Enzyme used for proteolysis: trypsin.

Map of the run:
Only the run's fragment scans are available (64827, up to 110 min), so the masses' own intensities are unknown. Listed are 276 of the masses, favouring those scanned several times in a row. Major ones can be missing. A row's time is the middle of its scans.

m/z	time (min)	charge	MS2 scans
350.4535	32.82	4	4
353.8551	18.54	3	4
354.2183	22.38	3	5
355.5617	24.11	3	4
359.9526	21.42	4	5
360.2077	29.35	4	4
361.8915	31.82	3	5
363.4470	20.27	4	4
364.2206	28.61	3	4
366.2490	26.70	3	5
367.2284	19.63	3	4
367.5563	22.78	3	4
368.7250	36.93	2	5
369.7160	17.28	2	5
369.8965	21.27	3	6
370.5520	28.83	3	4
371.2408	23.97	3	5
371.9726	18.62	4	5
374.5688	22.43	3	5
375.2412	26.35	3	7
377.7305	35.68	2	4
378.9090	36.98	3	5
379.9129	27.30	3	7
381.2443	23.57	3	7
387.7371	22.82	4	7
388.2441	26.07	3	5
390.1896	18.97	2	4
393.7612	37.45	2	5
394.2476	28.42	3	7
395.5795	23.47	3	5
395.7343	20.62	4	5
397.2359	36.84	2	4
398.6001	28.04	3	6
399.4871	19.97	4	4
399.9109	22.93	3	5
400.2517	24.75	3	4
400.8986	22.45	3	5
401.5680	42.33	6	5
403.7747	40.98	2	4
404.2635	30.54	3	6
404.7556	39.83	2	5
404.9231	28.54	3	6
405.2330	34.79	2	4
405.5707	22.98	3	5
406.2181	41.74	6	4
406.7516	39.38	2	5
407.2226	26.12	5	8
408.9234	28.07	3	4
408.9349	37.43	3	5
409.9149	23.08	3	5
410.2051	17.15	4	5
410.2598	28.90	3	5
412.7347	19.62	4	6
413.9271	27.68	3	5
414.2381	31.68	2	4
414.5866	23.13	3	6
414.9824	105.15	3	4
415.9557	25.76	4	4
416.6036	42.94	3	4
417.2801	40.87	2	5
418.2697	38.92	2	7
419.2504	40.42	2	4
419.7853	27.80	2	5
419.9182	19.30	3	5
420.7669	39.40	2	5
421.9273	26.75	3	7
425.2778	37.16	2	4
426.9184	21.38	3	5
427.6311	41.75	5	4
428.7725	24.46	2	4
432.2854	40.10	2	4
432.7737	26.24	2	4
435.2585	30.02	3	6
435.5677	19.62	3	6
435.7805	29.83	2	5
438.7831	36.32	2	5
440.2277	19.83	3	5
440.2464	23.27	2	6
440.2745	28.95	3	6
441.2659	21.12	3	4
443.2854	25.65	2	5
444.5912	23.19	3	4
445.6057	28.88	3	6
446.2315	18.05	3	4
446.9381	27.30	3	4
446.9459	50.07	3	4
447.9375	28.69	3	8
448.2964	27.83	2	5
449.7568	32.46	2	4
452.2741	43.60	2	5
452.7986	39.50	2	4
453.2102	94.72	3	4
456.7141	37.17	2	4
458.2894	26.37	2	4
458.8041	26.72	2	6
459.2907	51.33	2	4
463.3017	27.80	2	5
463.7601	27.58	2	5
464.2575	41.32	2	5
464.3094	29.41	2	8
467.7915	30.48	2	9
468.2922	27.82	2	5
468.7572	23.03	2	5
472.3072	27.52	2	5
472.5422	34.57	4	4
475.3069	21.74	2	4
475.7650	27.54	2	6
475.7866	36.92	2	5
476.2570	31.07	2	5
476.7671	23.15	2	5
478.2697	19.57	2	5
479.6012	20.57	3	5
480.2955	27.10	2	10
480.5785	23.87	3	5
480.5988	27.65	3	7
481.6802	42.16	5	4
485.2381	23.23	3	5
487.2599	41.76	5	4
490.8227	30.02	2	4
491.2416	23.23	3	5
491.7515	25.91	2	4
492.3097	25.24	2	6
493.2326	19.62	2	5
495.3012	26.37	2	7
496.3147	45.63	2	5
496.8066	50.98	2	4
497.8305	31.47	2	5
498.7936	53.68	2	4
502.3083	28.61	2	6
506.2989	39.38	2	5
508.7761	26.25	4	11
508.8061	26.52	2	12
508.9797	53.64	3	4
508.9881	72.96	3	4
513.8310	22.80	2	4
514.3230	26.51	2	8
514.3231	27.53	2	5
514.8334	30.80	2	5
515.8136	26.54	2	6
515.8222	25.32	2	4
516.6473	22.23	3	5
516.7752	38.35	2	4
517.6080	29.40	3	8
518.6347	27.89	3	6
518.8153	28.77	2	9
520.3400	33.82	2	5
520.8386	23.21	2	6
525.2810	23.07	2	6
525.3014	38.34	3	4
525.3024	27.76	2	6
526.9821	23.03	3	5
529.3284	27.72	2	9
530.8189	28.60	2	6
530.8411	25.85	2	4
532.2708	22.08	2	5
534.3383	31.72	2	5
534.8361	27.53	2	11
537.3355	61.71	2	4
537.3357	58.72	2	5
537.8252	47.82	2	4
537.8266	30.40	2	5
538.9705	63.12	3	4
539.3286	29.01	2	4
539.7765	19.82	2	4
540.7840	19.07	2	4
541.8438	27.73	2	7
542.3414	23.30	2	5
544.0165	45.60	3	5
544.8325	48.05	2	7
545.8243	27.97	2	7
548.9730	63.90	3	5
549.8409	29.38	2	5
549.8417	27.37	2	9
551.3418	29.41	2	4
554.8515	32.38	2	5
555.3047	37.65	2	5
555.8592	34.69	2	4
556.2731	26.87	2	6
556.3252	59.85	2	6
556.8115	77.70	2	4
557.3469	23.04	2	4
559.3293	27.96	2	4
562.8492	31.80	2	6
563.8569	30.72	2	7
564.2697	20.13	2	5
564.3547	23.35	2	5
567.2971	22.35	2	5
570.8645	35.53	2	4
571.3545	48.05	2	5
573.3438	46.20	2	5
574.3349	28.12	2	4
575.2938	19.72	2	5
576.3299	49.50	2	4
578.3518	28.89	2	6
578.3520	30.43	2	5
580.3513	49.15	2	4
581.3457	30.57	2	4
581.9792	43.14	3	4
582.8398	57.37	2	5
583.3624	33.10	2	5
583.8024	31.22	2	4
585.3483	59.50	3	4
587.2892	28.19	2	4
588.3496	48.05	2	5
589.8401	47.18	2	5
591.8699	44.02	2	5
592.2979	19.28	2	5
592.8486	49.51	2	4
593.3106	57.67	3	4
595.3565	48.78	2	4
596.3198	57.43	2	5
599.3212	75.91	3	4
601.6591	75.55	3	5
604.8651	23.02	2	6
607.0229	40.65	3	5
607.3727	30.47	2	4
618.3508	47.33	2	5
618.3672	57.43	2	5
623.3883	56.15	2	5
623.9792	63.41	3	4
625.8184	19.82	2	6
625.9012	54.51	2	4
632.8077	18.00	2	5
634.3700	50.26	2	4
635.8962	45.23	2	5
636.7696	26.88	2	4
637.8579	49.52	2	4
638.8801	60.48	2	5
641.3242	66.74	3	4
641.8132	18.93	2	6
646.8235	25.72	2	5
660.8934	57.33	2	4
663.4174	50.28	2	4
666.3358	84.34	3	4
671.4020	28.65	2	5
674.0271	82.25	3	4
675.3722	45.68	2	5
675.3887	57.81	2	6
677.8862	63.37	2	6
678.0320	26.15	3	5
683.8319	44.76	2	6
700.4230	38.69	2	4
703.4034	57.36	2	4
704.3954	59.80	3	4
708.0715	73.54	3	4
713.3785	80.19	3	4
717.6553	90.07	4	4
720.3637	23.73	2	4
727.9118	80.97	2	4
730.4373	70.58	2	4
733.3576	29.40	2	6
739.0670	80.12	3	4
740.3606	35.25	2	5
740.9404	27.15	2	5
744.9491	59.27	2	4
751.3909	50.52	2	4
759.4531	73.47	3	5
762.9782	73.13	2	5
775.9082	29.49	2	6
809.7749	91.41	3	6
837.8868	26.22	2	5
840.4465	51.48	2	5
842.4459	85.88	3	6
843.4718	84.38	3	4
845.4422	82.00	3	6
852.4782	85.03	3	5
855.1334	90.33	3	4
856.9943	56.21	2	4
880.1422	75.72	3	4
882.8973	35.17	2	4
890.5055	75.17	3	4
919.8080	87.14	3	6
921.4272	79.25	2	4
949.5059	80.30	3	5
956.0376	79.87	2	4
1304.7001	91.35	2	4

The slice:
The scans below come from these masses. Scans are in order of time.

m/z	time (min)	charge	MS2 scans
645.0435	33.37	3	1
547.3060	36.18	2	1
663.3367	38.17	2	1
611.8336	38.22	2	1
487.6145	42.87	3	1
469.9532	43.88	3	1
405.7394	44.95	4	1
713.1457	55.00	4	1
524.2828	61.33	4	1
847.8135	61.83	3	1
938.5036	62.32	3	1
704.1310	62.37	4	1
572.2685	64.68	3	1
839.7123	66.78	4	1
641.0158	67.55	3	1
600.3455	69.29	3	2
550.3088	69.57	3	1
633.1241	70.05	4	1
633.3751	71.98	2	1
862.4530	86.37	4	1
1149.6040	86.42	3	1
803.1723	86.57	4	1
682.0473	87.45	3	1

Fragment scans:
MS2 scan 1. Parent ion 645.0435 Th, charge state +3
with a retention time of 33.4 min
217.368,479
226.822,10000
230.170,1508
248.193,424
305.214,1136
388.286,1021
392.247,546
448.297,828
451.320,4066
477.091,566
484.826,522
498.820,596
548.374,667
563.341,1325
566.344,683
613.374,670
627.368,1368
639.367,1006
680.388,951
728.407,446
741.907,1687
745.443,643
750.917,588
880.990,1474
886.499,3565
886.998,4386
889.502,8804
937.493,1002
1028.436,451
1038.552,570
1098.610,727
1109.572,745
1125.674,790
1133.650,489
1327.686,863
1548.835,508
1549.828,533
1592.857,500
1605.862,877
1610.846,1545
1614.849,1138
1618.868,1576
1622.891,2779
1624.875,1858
Candidate peptides:
1. [+304.2071]-SK[+304.2071]ATEQNDK[+304.2071] - 99%
Annotation:
451.32	y(1) +K[+304.2071]
566.34	y(2) +D
680.39	y(3) +N
937.49	y(5) +EQ
1038.55	y(6) +T
1109.57	y(7) +A
392.25	b(1) +[+304.2071]-S
448.30	b(3)++ +K[+304.2071]A
498.82	b(4)++ +T
1125.67	b(5) +E
563.34	b(5)++
627.37	b(6)++ +Q
741.91	b(8)++ +ND
639.37	prec-NH3+++
305.21	cleaved tag

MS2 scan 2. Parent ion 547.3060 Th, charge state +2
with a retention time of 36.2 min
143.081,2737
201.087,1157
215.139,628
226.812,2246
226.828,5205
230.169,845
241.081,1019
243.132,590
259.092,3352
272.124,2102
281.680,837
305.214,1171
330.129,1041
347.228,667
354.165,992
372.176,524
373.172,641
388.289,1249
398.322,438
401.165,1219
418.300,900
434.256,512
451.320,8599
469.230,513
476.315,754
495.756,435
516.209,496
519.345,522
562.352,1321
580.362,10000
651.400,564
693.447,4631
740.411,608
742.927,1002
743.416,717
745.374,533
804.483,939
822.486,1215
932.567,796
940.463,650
Candidate peptides:
1. AAEELEK[+304.2071] - 98%
Annotation:
451.32	y(1) +K[+304.2071]
580.36	y(2) +E
693.45	y(3) +L
822.49	y(4) +E
143.08	b(2) +AA
272.12	b(3) +E
401.17	b(4) +E
562.35	y(2)-H2O
804.48	y(4)-H2O
373.17	a(4)
201.09	int(AE)
215.14	int(EL-CO)
241.08	int(EE-H2O)
243.13	int(EL)
259.09	int(EE)
330.13	int(AEE)
354.17	int(EEL-H2O)
372.18	int(EEL)
305.21	cleaved tag

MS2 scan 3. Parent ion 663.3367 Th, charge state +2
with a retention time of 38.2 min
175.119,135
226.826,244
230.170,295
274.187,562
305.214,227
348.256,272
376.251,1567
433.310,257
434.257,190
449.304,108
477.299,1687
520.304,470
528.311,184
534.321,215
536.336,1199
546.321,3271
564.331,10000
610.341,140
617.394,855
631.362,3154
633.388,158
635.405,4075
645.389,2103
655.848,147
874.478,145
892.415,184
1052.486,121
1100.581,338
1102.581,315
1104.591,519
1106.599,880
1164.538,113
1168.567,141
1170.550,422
Candidate peptides:
1. [+304.2071]-EPENYDVR - 90%
Annotation:
175.12	y(1) +R
274.19	y(2) +V
892.42	y(7)
434.26	b(1) +[+304.2071]-E
1052.49	b(6)
305.21	cleaved tag

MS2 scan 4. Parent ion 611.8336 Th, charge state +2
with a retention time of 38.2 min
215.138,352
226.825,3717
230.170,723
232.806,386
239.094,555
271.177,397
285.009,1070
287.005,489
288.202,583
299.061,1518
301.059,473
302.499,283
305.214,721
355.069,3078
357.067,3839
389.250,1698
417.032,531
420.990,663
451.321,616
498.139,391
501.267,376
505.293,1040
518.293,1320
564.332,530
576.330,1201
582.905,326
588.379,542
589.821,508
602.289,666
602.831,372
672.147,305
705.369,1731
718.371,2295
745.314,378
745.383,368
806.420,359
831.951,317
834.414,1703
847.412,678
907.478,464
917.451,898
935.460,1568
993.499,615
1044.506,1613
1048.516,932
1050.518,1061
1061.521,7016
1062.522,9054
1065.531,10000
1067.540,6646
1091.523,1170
Candidate peptides:
1. [+304.2071]-AEAEETLR - 99%
Annotation:
288.20	y(2) +LR
389.25	y(3) +T
518.29	y(4) +E
718.37	y(6) +AE
847.41	y(7) +E
505.29	b(2) +[+304.2071]-AE
576.33	b(3) +A
705.37	b(4) +E
834.41	b(5) +E
935.46	b(6) +T
271.18	y(2)-NH3
501.27	y(4)-NH3
917.45	b(6)-H2O
806.42	a(5)
602.83	prec-H2O++
305.21	cleaved tag

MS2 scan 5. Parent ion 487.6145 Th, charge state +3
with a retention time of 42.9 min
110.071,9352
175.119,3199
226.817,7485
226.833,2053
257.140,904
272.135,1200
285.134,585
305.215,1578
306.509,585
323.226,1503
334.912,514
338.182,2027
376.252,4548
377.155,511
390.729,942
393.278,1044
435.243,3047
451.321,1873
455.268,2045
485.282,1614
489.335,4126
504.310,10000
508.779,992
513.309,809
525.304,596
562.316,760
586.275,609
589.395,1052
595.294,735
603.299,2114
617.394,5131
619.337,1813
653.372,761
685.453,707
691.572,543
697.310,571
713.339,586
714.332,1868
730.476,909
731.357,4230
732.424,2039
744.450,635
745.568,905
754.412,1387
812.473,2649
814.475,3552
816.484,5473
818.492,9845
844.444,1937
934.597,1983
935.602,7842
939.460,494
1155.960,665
Candidate peptides:
1. [+304.2071]-AQIIQQHYR - 99%
Annotation:
175.12	y(1) +R
338.18	y(2) +Y
603.30	y(4) +QH
731.36	y(5) +Q
844.44	y(6) +I
376.25	b(1) +[+304.2071]-A
504.31	b(2) +Q
617.39	b(3) +I
730.48	b(4) +I
586.28	y(4)-NH3
714.33	y(5)-NH3
589.40	a(3)
110.07	immonium H
305.22	cleaved tag

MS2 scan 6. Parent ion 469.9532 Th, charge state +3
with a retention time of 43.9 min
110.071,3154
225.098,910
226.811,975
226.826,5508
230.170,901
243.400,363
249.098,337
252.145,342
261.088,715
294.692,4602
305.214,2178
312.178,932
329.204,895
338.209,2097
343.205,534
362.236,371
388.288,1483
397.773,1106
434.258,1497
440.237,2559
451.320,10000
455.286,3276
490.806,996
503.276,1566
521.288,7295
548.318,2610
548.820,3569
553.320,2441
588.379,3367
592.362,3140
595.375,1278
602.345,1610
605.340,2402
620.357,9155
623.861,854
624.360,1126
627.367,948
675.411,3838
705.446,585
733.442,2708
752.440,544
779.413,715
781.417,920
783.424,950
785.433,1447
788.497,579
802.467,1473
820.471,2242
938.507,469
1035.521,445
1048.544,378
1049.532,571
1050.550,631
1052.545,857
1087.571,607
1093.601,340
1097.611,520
Candidate peptides:
1. [+304.2071]-ESVLSHK[+304.2071] - 99%
Annotation:
451.32	y(1) +K[+304.2071]
588.38	y(2) +H
294.69	y(2)++
675.41	y(3) +S
338.21	y(3)++
788.50	y(4) +L
434.26	b(1) +[+304.2071]-E
521.29	b(2) +S
620.36	b(3) +V
733.44	b(4) +L
820.47	b(5) +S
329.20	y(3)-H2O++
503.28	b(2)-H2O
602.35	b(3)-H2O
802.47	b(5)-H2O
592.36	a(3)
705.45	a(4)
225.10	int(SH)
110.07	immonium H
305.21	cleaved tag

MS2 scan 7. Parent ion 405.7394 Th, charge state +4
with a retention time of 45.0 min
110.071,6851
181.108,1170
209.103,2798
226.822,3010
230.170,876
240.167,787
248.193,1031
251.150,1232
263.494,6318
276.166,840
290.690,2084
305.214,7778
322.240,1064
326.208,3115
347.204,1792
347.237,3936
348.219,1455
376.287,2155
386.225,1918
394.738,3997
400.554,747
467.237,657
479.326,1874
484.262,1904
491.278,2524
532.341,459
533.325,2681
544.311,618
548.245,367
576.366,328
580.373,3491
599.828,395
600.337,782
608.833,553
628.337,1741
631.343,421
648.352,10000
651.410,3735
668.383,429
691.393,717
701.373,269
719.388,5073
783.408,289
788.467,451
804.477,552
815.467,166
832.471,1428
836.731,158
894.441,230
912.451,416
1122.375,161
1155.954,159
Candidate peptides:
1. [+304.2071]-NSAAIAHAEK[+304.2071] - 85%
Annotation:
580.37	y(2) +EK[+304.2071]
290.69	y(2)++
651.41	y(3) +A
326.21	y(3)++
788.47	y(4) +H
394.74	y(4)++
263.49	y(4)+++
386.23	y(4)-NH3++
631.34	b(4)-NH3
815.47	b(6)-NH3
110.07	immonium H

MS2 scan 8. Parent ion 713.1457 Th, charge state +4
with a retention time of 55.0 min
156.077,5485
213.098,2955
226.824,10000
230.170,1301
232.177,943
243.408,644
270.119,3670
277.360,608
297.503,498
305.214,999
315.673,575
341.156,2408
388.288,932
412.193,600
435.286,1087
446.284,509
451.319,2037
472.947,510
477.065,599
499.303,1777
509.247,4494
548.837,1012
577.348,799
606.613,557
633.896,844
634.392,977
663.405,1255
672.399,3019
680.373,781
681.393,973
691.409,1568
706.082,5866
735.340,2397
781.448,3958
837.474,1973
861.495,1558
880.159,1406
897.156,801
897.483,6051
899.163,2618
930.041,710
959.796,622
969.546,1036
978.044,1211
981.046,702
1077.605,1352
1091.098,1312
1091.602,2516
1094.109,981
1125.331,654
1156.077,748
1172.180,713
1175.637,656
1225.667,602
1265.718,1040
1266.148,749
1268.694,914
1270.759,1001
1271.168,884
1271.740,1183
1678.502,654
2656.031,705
Candidate peptides:
1. [+304.2071]-MK[+304.2071]EVGLGEEK[+304.2071]TPEPAAGGH - 99%
Annotation:
156.08	y(1) +H
213.10	y(2) +G
270.12	y(3) +G
341.16	y(4) +A
412.19	y(5) +A
509.25	y(6) +P
735.34	y(8) +PE
1268.69	y(10) +K[+304.2071]T
499.30	b(3)++ +[+304.2071]-MK[+304.2071]E
548.84	b(4)++ +V
577.35	b(5)++ +G
633.90	b(6)++ +L
305.21	cleaved tag
634.39	b(6)++ M+1

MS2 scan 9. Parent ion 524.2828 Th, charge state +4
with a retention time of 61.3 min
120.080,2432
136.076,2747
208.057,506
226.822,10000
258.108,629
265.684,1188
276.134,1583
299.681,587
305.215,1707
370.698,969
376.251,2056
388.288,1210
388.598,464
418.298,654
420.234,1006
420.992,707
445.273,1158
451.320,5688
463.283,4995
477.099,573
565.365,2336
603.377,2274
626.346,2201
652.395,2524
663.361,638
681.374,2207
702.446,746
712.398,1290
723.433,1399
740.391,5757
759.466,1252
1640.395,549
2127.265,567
Candidate peptides:
1. [+304.2071]-ASYNVEGAFQASNK[+304.2071] - 99%
Annotation:
451.32	y(1) +K[+304.2071]
565.37	y(2) +N
652.40	y(3) +S
723.43	y(4) +A
376.25	b(1) +[+304.2071]-A
463.28	b(2) +S
626.35	b(3) +Y
740.39	b(4) +N
445.27	b(2)-H2O
712.40	a(4)
258.11	int(EGA)
276.13	int(FQ)
120.08	immonium F
136.08	immonium Y
305.22	cleaved tag

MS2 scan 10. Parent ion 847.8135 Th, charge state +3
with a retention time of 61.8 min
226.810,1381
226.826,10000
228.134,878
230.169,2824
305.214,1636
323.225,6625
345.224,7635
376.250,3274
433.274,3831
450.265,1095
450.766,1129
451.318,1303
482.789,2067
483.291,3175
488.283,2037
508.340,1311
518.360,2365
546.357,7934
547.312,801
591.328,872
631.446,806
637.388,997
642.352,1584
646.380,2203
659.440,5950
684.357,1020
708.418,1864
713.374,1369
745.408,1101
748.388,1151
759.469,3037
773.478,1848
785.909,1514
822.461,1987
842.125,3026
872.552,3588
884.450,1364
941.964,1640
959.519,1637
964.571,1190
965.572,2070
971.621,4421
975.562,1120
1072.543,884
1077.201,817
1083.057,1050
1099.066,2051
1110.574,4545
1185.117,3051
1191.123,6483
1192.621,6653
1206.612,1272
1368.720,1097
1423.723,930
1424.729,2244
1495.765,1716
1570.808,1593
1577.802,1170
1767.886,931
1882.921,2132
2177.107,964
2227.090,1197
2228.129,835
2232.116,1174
Candidate peptides:
1. [+304.2071]-QNVLLVPQEGVTHNAQ[+0.9840]GK[+304.2071] - 99%
Annotation:
451.32	y(1) +K[+304.2071]
508.34	y(2) +G
637.39	y(3) +Q[+0.9840]
708.42	y(4) +A
822.46	y(5) +N
959.52	y(6) +H
1570.81	y(12)
785.91	y(12)++
433.27	b(1) +[+304.2071]-Q
547.31	b(2) +N
646.38	b(3) +V
759.47	b(4) +L
872.55	b(5) +L
971.62	b(6) +V
842.13	prec-NH3+++
305.21	cleaved tag

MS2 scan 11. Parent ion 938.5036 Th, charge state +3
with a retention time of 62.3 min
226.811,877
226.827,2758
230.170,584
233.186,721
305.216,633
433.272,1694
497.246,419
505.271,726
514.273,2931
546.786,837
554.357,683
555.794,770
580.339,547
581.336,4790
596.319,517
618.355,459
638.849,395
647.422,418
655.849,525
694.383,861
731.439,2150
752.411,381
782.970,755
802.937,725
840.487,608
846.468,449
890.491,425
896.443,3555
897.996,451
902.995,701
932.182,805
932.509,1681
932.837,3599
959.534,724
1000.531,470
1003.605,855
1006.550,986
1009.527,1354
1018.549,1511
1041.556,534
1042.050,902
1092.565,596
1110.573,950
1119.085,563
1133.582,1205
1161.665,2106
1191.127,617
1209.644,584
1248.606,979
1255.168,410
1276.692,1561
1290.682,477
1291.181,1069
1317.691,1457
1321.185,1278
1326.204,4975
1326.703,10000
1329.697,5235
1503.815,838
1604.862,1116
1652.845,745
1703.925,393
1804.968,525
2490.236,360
Candidate peptides:
1. [+304.2071]-QFNSDITVTNLDGTGK[+304.2071]PANGR - 99%
Annotation:
514.27	y(5)
1161.67	y(9)
581.34	y(9)++
1276.69	y(10) +D
638.85	y(10)++
1503.82	y(12) +NL
752.41	y(12)++
1604.86	y(13) +T
802.94	y(13)++
1703.93	y(14) +V
1804.97	y(15) +T
903.00	y(15)++
959.53	y(16)++ +I
1191.13	y(20)++
433.27	b(1) +[+304.2071]-Q
580.34	b(2) +F
694.38	b(3) +N
896.44	b(5) +SD
1009.53	b(6) +I
1110.57	b(7) +T
1209.64	b(8) +V
1652.85	b(12)
497.25	y(5)-NH3
1092.57	b(7)-H2O
932.51	prec-H2O+++
932.84	prec-NH3+++
305.22	cleaved tag

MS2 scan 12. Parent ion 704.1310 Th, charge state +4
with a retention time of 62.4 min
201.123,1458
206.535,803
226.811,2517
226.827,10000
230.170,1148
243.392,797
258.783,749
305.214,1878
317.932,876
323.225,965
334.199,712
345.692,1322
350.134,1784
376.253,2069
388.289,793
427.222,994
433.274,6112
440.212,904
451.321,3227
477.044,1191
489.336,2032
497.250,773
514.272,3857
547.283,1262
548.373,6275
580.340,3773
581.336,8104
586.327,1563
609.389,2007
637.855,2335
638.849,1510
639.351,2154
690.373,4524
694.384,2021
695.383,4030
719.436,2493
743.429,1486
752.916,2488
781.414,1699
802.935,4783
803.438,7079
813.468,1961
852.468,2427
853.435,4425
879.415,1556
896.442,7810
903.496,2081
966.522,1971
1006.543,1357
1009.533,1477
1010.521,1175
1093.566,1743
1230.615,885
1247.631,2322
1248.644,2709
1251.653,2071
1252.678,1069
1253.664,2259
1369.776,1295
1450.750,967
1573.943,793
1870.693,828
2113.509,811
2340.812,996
The same neutral mass as scan 11, at another charge and at about the same time. Shared peaks include that scan's b(2), b(3), b(5), b(6), y(5), y(9)++, y(10)++ and y(13)++.
Candidate peptides:
1. [+304.2071]-QFNSDITVTNLDGTGK[+304.2071]PANGR - 99%
Annotation:
514.27	y(5)
581.34	y(9)++
638.85	y(10)++ +D
802.94	y(13)++ +TNL
852.47	y(14)++ +V
433.27	b(1) +[+304.2071]-Q
580.34	b(2) +F
694.38	b(3) +N
781.41	b(4) +S
896.44	b(5) +D
1009.53	b(6) +I
497.25	y(5)-NH3
879.42	b(5)-NH3
305.21	cleaved tag
639.35	y(10)++ M+1
803.44	y(13)++ M+1

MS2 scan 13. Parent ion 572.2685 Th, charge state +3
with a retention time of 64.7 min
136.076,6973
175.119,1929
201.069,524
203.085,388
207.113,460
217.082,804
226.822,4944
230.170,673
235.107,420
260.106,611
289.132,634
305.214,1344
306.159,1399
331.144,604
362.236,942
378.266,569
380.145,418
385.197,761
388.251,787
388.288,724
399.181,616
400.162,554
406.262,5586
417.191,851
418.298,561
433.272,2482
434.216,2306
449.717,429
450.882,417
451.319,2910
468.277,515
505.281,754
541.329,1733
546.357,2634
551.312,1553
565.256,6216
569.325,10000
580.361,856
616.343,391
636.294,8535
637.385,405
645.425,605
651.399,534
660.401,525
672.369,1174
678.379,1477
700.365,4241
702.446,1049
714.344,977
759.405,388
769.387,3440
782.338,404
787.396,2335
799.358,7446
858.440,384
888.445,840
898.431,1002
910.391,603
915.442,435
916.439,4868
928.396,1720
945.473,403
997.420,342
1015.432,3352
Candidate peptides:
1. [+304.2071]-TYMSEYAMQMR - 99%
Annotation:
175.12	y(1) +R
306.16	y(2) +M
434.22	y(3) +Q
565.26	y(4) +M
636.29	y(5) +A
799.36	y(6) +Y
928.40	y(7) +E
1015.43	y(8) +S
406.26	b(1) +[+304.2071]-T
569.33	b(2) +Y
700.37	b(3) +M
787.40	b(4) +S
916.44	b(5) +E
289.13	y(2)-NH3
417.19	y(3)-NH3
782.34	y(6)-NH3
910.39	y(7)-H2O
997.42	y(8)-H2O
551.31	b(2)-H2O
769.39	b(4)-H2O
898.43	b(5)-H2O
378.27	a(1)
541.33	a(2)
672.37	a(3)
759.41	a(4)
888.45	a(5)
203.09	int(AM)
207.11	int(YA-CO)
217.08	int(SE)
235.11	int(YA)
260.11	int(MQ)
331.14	int(AMQ)
380.15	int(SEY)
136.08	immonium Y
305.21	cleaved tag

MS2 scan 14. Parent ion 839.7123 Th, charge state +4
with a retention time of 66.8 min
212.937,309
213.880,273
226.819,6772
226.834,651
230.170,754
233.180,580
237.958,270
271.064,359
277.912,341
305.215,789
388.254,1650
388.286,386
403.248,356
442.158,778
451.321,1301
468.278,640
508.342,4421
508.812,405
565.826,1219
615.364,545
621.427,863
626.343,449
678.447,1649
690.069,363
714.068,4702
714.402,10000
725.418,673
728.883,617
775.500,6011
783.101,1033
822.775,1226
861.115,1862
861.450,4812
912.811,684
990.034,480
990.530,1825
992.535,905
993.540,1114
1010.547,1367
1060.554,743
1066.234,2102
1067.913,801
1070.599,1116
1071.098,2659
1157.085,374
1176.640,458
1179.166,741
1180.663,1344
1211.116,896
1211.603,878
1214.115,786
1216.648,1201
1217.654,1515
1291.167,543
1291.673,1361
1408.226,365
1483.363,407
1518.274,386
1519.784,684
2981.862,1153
Candidate peptides:
1. [+304.2071]-YASVLGDDRK[+304.2071]PLTDPNDDPGLGK[+304.2071] - 99%
Annotation:
451.32	y(1) +K[+304.2071]
508.34	y(2) +G
621.43	y(3) +L
678.45	y(4) +G
775.50	y(5) +P
388.25	y(5)++
1216.65	y(9)
468.28	b(1) +[+304.2071]-Y
626.34	b(3) +AS
725.42	b(4) +V
1010.55	b(7) +LGD
1070.60	b(14)++
714.07	b(14)+++
822.78	b(17)+++ +PND
1291.17	b(18)++ +D
861.12	b(18)+++
992.54	b(7)-H2O
442.16	int(DPND)
305.22	cleaved tag
714.40	b(14)+++ M+1
861.45	b(18)+++ M+1
993.54	b(7)-H2O M+1
1071.10	b(14)++ M+1
1217.65	y(9) M+1
1291.67	b(18)++ M+1

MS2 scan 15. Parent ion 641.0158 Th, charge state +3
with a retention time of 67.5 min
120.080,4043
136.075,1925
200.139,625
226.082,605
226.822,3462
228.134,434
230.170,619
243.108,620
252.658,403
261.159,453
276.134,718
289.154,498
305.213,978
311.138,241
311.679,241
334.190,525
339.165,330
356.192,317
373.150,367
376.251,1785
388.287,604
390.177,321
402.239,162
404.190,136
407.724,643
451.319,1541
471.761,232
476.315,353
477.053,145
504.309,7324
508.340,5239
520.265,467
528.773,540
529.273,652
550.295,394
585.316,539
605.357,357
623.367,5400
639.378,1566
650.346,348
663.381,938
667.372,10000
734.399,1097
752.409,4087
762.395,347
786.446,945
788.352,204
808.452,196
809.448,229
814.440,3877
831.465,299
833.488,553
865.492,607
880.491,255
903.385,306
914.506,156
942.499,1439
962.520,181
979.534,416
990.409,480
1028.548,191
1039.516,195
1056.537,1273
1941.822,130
Candidate peptides:
1. [+304.2071]-AQYFQNLEDGK[+304.2071] - 99%
Annotation:
451.32	y(1) +K[+304.2071]
508.34	y(2) +G
623.37	y(3) +D
752.41	y(4) +E
865.49	y(5) +L
979.53	y(6) +N
376.25	b(1) +[+304.2071]-A
504.31	b(2) +Q
667.37	b(3) +Y
814.44	b(4) +F
942.50	b(5) +Q
1056.54	b(6) +N
605.36	y(3)-H2O
734.40	y(4)-H2O
650.35	b(3)-NH3
1039.52	b(6)-NH3
476.32	a(2)
639.38	a(3)
786.45	a(4)
914.51	a(5)
1028.55	a(6)
200.14	int(NL-CO)
228.13	int(NL)
243.11	int(QN)
276.13	int(FQ)
311.14	int(YF)
356.19	int(QNL)
390.18	int(FQN)
120.08	immonium F
136.08	immonium Y
305.21	cleaved tag

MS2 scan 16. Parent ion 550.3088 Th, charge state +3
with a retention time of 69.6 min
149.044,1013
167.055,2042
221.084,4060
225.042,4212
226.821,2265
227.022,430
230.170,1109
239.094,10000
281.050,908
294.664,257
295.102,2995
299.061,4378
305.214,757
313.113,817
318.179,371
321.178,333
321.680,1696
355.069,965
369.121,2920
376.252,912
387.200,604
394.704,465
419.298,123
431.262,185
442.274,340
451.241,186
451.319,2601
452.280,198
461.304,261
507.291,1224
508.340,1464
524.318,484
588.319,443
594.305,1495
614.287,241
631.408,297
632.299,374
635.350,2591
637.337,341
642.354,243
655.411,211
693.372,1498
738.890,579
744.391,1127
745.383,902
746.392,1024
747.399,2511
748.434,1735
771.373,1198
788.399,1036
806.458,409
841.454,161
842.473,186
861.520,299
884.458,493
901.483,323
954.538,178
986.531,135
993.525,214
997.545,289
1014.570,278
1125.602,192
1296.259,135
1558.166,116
Candidate peptides:
1. [+304.2071]-AMQLIAEAEGRR - 99%
Annotation:
588.32	y(5)
294.66	y(5)++
788.40	y(7) +AE
394.70	y(7)++
901.48	y(8) +I
451.24	y(8)++
1014.57	y(9) +L
637.34	y(11)++ +MQ
376.25	b(1) +[+304.2071]-A
507.29	b(2) +M
635.35	b(3) +Q
748.43	b(4) +L
861.52	b(5) +I
771.37	y(7)-NH3
884.46	y(8)-NH3
997.55	y(9)-NH3
1125.60	y(10)-NH3
305.21	cleaved tag

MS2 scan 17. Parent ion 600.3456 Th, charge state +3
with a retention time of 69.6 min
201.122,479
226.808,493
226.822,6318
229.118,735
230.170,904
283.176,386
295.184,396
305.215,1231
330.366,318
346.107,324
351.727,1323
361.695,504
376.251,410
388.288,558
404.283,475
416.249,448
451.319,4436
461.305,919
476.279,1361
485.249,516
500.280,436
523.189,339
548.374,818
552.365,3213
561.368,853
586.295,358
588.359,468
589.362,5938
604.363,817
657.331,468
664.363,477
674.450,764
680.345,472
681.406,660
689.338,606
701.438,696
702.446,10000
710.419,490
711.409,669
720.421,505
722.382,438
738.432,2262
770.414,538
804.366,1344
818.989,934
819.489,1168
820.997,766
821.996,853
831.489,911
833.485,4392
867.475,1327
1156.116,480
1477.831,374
Candidate peptides:
1. [+304.2071]-NGLLMVEGETK[+304.2071] - 99%
Annotation:
451.32	y(1) +K[+304.2071]
552.37	y(2) +T
681.41	y(3) +E
738.43	y(4) +G
867.48	y(5) +E
476.28	b(2) +[+304.2071]-NG
589.36	b(3) +L
702.45	b(4) +L
833.49	b(5) +M
720.42	y(4)-H2O
561.37	a(3)
674.45	a(4)
201.12	int(VE-CO)
229.12	int(VE)
305.22	cleaved tag

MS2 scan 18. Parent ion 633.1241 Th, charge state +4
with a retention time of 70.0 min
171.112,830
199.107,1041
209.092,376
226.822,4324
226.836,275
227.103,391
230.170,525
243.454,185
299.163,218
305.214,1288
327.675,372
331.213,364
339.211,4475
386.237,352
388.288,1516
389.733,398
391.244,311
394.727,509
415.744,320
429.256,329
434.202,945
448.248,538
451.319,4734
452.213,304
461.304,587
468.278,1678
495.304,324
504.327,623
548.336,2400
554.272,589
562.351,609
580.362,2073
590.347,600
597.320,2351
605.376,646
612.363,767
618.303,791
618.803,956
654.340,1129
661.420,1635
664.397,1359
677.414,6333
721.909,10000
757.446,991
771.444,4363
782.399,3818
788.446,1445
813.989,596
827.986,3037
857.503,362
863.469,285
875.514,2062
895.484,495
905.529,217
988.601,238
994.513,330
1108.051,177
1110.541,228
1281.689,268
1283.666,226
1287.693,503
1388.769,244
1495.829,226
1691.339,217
Candidate peptides:
1. [+304.2071]-YEGQIK[+304.2071]DVLPTPEK[+304.2071] - 99%
Annotation:
451.32	y(1) +K[+304.2071]
580.36	y(2) +E
677.41	y(3) +P
339.21	y(3)++
389.73	y(4)++ +T
875.51	y(5) +P
988.60	y(6) +L
468.28	b(1) +[+304.2071]-Y
597.32	b(2) +E
654.34	b(3) +G
782.40	b(4) +Q
895.48	b(5) +I
664.40	b(6)++ +K[+304.2071]
721.91	b(7)++ +D
771.44	b(8)++ +V
827.99	b(9)++ +L
562.35	y(2)-H2O
857.50	y(5)-H2O
429.26	y(5)-H2O++
171.11	int(PT-CO)
199.11	int(PT)
209.09	int(PE-H2O)
227.10	int(PE)
548.34	int(K[+304.2071]D)
661.42	int(IK[+304.2071]D)
305.21	cleaved tag

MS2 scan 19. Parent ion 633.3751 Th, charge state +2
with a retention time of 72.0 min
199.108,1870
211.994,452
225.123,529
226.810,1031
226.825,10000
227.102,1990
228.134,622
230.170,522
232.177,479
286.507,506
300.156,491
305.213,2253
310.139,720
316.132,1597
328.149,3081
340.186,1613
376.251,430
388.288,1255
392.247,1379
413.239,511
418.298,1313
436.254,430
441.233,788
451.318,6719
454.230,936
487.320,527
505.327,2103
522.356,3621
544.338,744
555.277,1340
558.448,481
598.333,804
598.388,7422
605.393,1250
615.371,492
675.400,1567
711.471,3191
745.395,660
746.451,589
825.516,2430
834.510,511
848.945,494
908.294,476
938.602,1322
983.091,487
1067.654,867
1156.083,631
Candidate peptides:
1. TPELNLFK[+304.2071] - 99%
Annotation:
451.32	y(1) +K[+304.2071]
598.39	y(2) +F
711.47	y(3) +L
825.52	y(4) +N
938.60	y(5) +L
1067.65	y(6) +E
199.11	b(2) +TP
328.15	b(3) +E
441.23	b(4) +L
555.28	b(5) +N
310.14	b(3)-H2O
300.16	a(3)
413.24	a(4)
227.10	int(PE)
228.13	int(LN)
340.19	int(PEL)
454.23	int(PELN)
305.21	cleaved tag

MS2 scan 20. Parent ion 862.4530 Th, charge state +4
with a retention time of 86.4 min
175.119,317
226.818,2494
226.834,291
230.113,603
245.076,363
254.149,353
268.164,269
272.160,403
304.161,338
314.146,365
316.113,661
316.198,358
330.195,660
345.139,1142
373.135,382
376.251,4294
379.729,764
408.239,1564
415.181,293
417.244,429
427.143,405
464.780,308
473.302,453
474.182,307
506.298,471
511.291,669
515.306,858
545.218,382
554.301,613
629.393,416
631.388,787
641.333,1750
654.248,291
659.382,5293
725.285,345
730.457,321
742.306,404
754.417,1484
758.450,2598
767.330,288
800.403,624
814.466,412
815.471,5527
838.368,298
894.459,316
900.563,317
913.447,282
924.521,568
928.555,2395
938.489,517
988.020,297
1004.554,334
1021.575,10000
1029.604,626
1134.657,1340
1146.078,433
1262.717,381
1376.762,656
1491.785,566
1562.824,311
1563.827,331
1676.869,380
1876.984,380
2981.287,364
Candidate peptides:
1. [+304.2071]-APWVGITQDEAVAQNADNQLPGIISHIER - 99%
Annotation:
175.12	y(1) +R
304.16	y(2) +E
417.24	y(3) +I
554.30	y(4) +H
641.33	y(5) +S
754.42	y(6) +I
924.52	y(8) +GI
1021.58	y(9) +P
511.29	y(9)++
1134.66	y(10) +L
1262.72	y(11) +Q
1376.76	y(12) +N
1491.79	y(13) +D
1562.82	y(14) +A
1676.87	y(15) +N
938.49	y(17)++ +AQ
988.02	y(18)++ +V
376.25	b(1) +[+304.2071]-A
473.30	b(2) +P
659.38	b(3) +W
758.45	b(4) +V
815.47	b(5) +G
928.56	b(6) +I
1029.60	b(7) +T
1004.55	y(9)-NH3
894.46	y(16)-NH3++
631.39	a(3)
730.46	a(4)
900.56	a(6)
230.11	int(TQ)
245.08	int(DE)
254.15	int(GIT-H2O)
268.16	int(LPG)
272.16	int(GIT)
314.15	int(AQN)
316.11	int(DEA)
345.14	int(TQD)
373.14	int(QDE)
415.18	int(DEAV)
474.18	int(TQDE)
1563.83	y(14) M+1

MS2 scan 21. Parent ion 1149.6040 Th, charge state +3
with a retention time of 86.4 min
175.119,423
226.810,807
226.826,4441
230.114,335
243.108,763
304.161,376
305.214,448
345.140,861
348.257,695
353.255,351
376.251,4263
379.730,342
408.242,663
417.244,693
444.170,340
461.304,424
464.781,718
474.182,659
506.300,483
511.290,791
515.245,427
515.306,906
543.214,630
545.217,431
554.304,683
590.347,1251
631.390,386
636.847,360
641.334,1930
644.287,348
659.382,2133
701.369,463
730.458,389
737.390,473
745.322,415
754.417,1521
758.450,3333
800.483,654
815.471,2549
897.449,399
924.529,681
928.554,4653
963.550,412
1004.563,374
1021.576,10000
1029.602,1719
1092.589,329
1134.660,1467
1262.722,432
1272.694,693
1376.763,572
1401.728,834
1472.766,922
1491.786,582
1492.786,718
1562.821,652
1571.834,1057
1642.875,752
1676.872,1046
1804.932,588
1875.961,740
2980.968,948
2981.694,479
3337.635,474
Same neutral mass as scan 20, in a different charge state and at about the same time. The peaks in common include that scan's y(9), y(9)++, y(10), y(11), y(12), y(13), y(14) and y(15).
Candidate peptides:
1. [+304.2071]-APWVGITQDEAVAQNADNQLPGIISHIER - 99%
Annotation:
175.12	y(1) +R
304.16	y(2) +E
417.24	y(3) +I
554.30	y(4) +H
641.33	y(5) +S
754.42	y(6) +I
924.53	y(8) +GI
1021.58	y(9) +P
511.29	y(9)++
1134.66	y(10) +L
1262.72	y(11) +Q
1376.76	y(12) +N
1491.79	y(13) +D
1562.82	y(14) +A
1676.87	y(15) +N
1804.93	y(16) +Q
1875.96	y(17) +A
376.25	b(1) +[+304.2071]-A
659.38	b(3) +PW
758.45	b(4) +V
815.47	b(5) +G
928.55	b(6) +I
1029.60	b(7) +T
1272.69	b(9) +QD
1401.73	b(10) +E
1472.77	b(11) +A
1571.83	b(12) +V
1642.88	b(13) +A
737.39	y(6)-NH3
348.26	a(1)
631.39	a(3)
730.46	a(4)
230.11	int(TQ)
243.11	int(QN)
345.14	int(TQD)
444.17	int(QDEA)
474.18	int(TQDE)
305.21	cleaved tag
1492.79	y(13) M+1

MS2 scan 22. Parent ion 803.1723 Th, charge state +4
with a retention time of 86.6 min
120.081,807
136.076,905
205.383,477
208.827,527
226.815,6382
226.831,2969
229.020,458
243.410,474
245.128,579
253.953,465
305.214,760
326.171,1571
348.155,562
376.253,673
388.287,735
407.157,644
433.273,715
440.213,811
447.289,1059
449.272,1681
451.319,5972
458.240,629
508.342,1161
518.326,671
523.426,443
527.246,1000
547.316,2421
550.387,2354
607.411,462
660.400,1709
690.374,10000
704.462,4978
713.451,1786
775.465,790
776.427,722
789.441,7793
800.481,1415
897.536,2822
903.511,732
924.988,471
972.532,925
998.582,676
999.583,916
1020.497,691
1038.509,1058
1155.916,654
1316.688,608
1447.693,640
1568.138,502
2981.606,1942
Candidate peptides:
1. [+304.2071]-QNLEPLDNSPFVNEYFTPSYVK[+304.2071] - 99%
Annotation:
451.32	y(1) +K[+304.2071]
550.39	y(2) +V
713.45	y(3) +Y
800.48	y(4) +S
897.54	y(5) +P
449.27	y(5)++
998.58	y(6) +T
433.27	b(1) +[+304.2071]-Q
547.32	b(2) +N
660.40	b(3) +L
789.44	b(4) +E
999.58	b(6) +PL
326.17	int(PLD)
348.16	int(PSY)
407.16	int(NEY)
440.21	int(PLDN)
458.24	int(PFVN)
527.25	int(PLDNS)
120.08	immonium F
136.08	immonium Y
305.21	cleaved tag

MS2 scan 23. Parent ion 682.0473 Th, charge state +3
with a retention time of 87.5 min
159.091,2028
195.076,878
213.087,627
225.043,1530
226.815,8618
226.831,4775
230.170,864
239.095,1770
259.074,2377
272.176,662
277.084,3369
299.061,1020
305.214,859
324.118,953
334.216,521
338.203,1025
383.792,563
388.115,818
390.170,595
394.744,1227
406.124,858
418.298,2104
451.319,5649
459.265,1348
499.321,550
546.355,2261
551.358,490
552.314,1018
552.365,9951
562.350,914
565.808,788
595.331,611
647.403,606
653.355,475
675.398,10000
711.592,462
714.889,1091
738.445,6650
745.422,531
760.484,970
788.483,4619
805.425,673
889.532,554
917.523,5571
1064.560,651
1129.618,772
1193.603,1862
Candidate peptides:
1. [+304.2071]-IQEIEM[+15.9949]ELWTK[+304.2071] - 99%
Annotation:
451.32	y(1) +K[+304.2071]
552.37	y(2) +T
738.45	y(3) +W
418.30	b(1) +[+304.2071]-I
546.36	b(2) +Q
675.40	b(3) +E
788.48	b(4) +I
917.52	b(5) +E
1064.56	b(6) +M[+15.9949]
1193.60	b(7) +E
647.40	a(3)
760.48	a(4)
889.53	a(5)
259.07	int(EM[+15.9949]-H2O)
277.08	int(EM[+15.9949])
388.12	int(EM[+15.9949]E-H2O)
390.17	int(IEM[+15.9949])
406.12	int(EM[+15.9949]E)
159.09	immonium W
305.21	cleaved tag

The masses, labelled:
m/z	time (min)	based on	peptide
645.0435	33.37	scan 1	[+304.2071]-SK[+304.2071]ATEQNDK[+304.2071]
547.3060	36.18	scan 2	AAEELEK[+304.2071]
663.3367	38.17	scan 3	[+304.2071]-EPENYDVR
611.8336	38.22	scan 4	[+304.2071]-AEAEETLR
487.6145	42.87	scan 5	[+304.2071]-AQIIQQHYR
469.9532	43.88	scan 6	[+304.2071]-ESVLSHK[+304.2071]
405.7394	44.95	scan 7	[+304.2071]-NSAAIAHAEK[+304.2071]
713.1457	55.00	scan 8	[+304.2071]-MK[+304.2071]EVGLGEEK[+304.2071]TPEPAAGGH
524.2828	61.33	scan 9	[+304.2071]-ASYNVEGAFQASNK[+304.2071]
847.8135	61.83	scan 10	[+304.2071]-QNVLLVPQEGVTHNAQ[+0.9840]GK[+304.2071]
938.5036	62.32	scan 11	[+304.2071]-QFNSDITVTNLDGTGK[+304.2071]PANGR
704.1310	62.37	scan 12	[+304.2071]-QFNSDITVTNLDGTGK[+304.2071]PANGR
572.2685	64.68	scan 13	[+304.2071]-TYMSEYAMQMR
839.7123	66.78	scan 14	[+304.2071]-YASVLGDDRK[+304.2071]PLTDPNDDPGLGK[+304.2071]
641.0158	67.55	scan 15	[+304.2071]-AQYFQNLEDGK[+304.2071]
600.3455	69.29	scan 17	[+304.2071]-NGLLMVEGETK[+304.2071]
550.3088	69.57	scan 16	[+304.2071]-AMQLIAEAEGRR
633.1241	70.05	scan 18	[+304.2071]-YEGQIK[+304.2071]DVLPTPEK[+304.2071]
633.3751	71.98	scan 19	TPELNLFK[+304.2071]
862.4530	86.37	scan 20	[+304.2071]-APWVGITQDEAVAQNADNQLPGIISHIER
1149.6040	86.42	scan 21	[+304.2071]-APWVGITQDEAVAQNADNQLPGIISHIER
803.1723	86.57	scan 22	[+304.2071]-QNLEPLDNSPFVNEYFTPSYVK[+304.2071]
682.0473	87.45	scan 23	[+304.2071]-IQEIEM[+15.9949]ELWTK[+304.2071]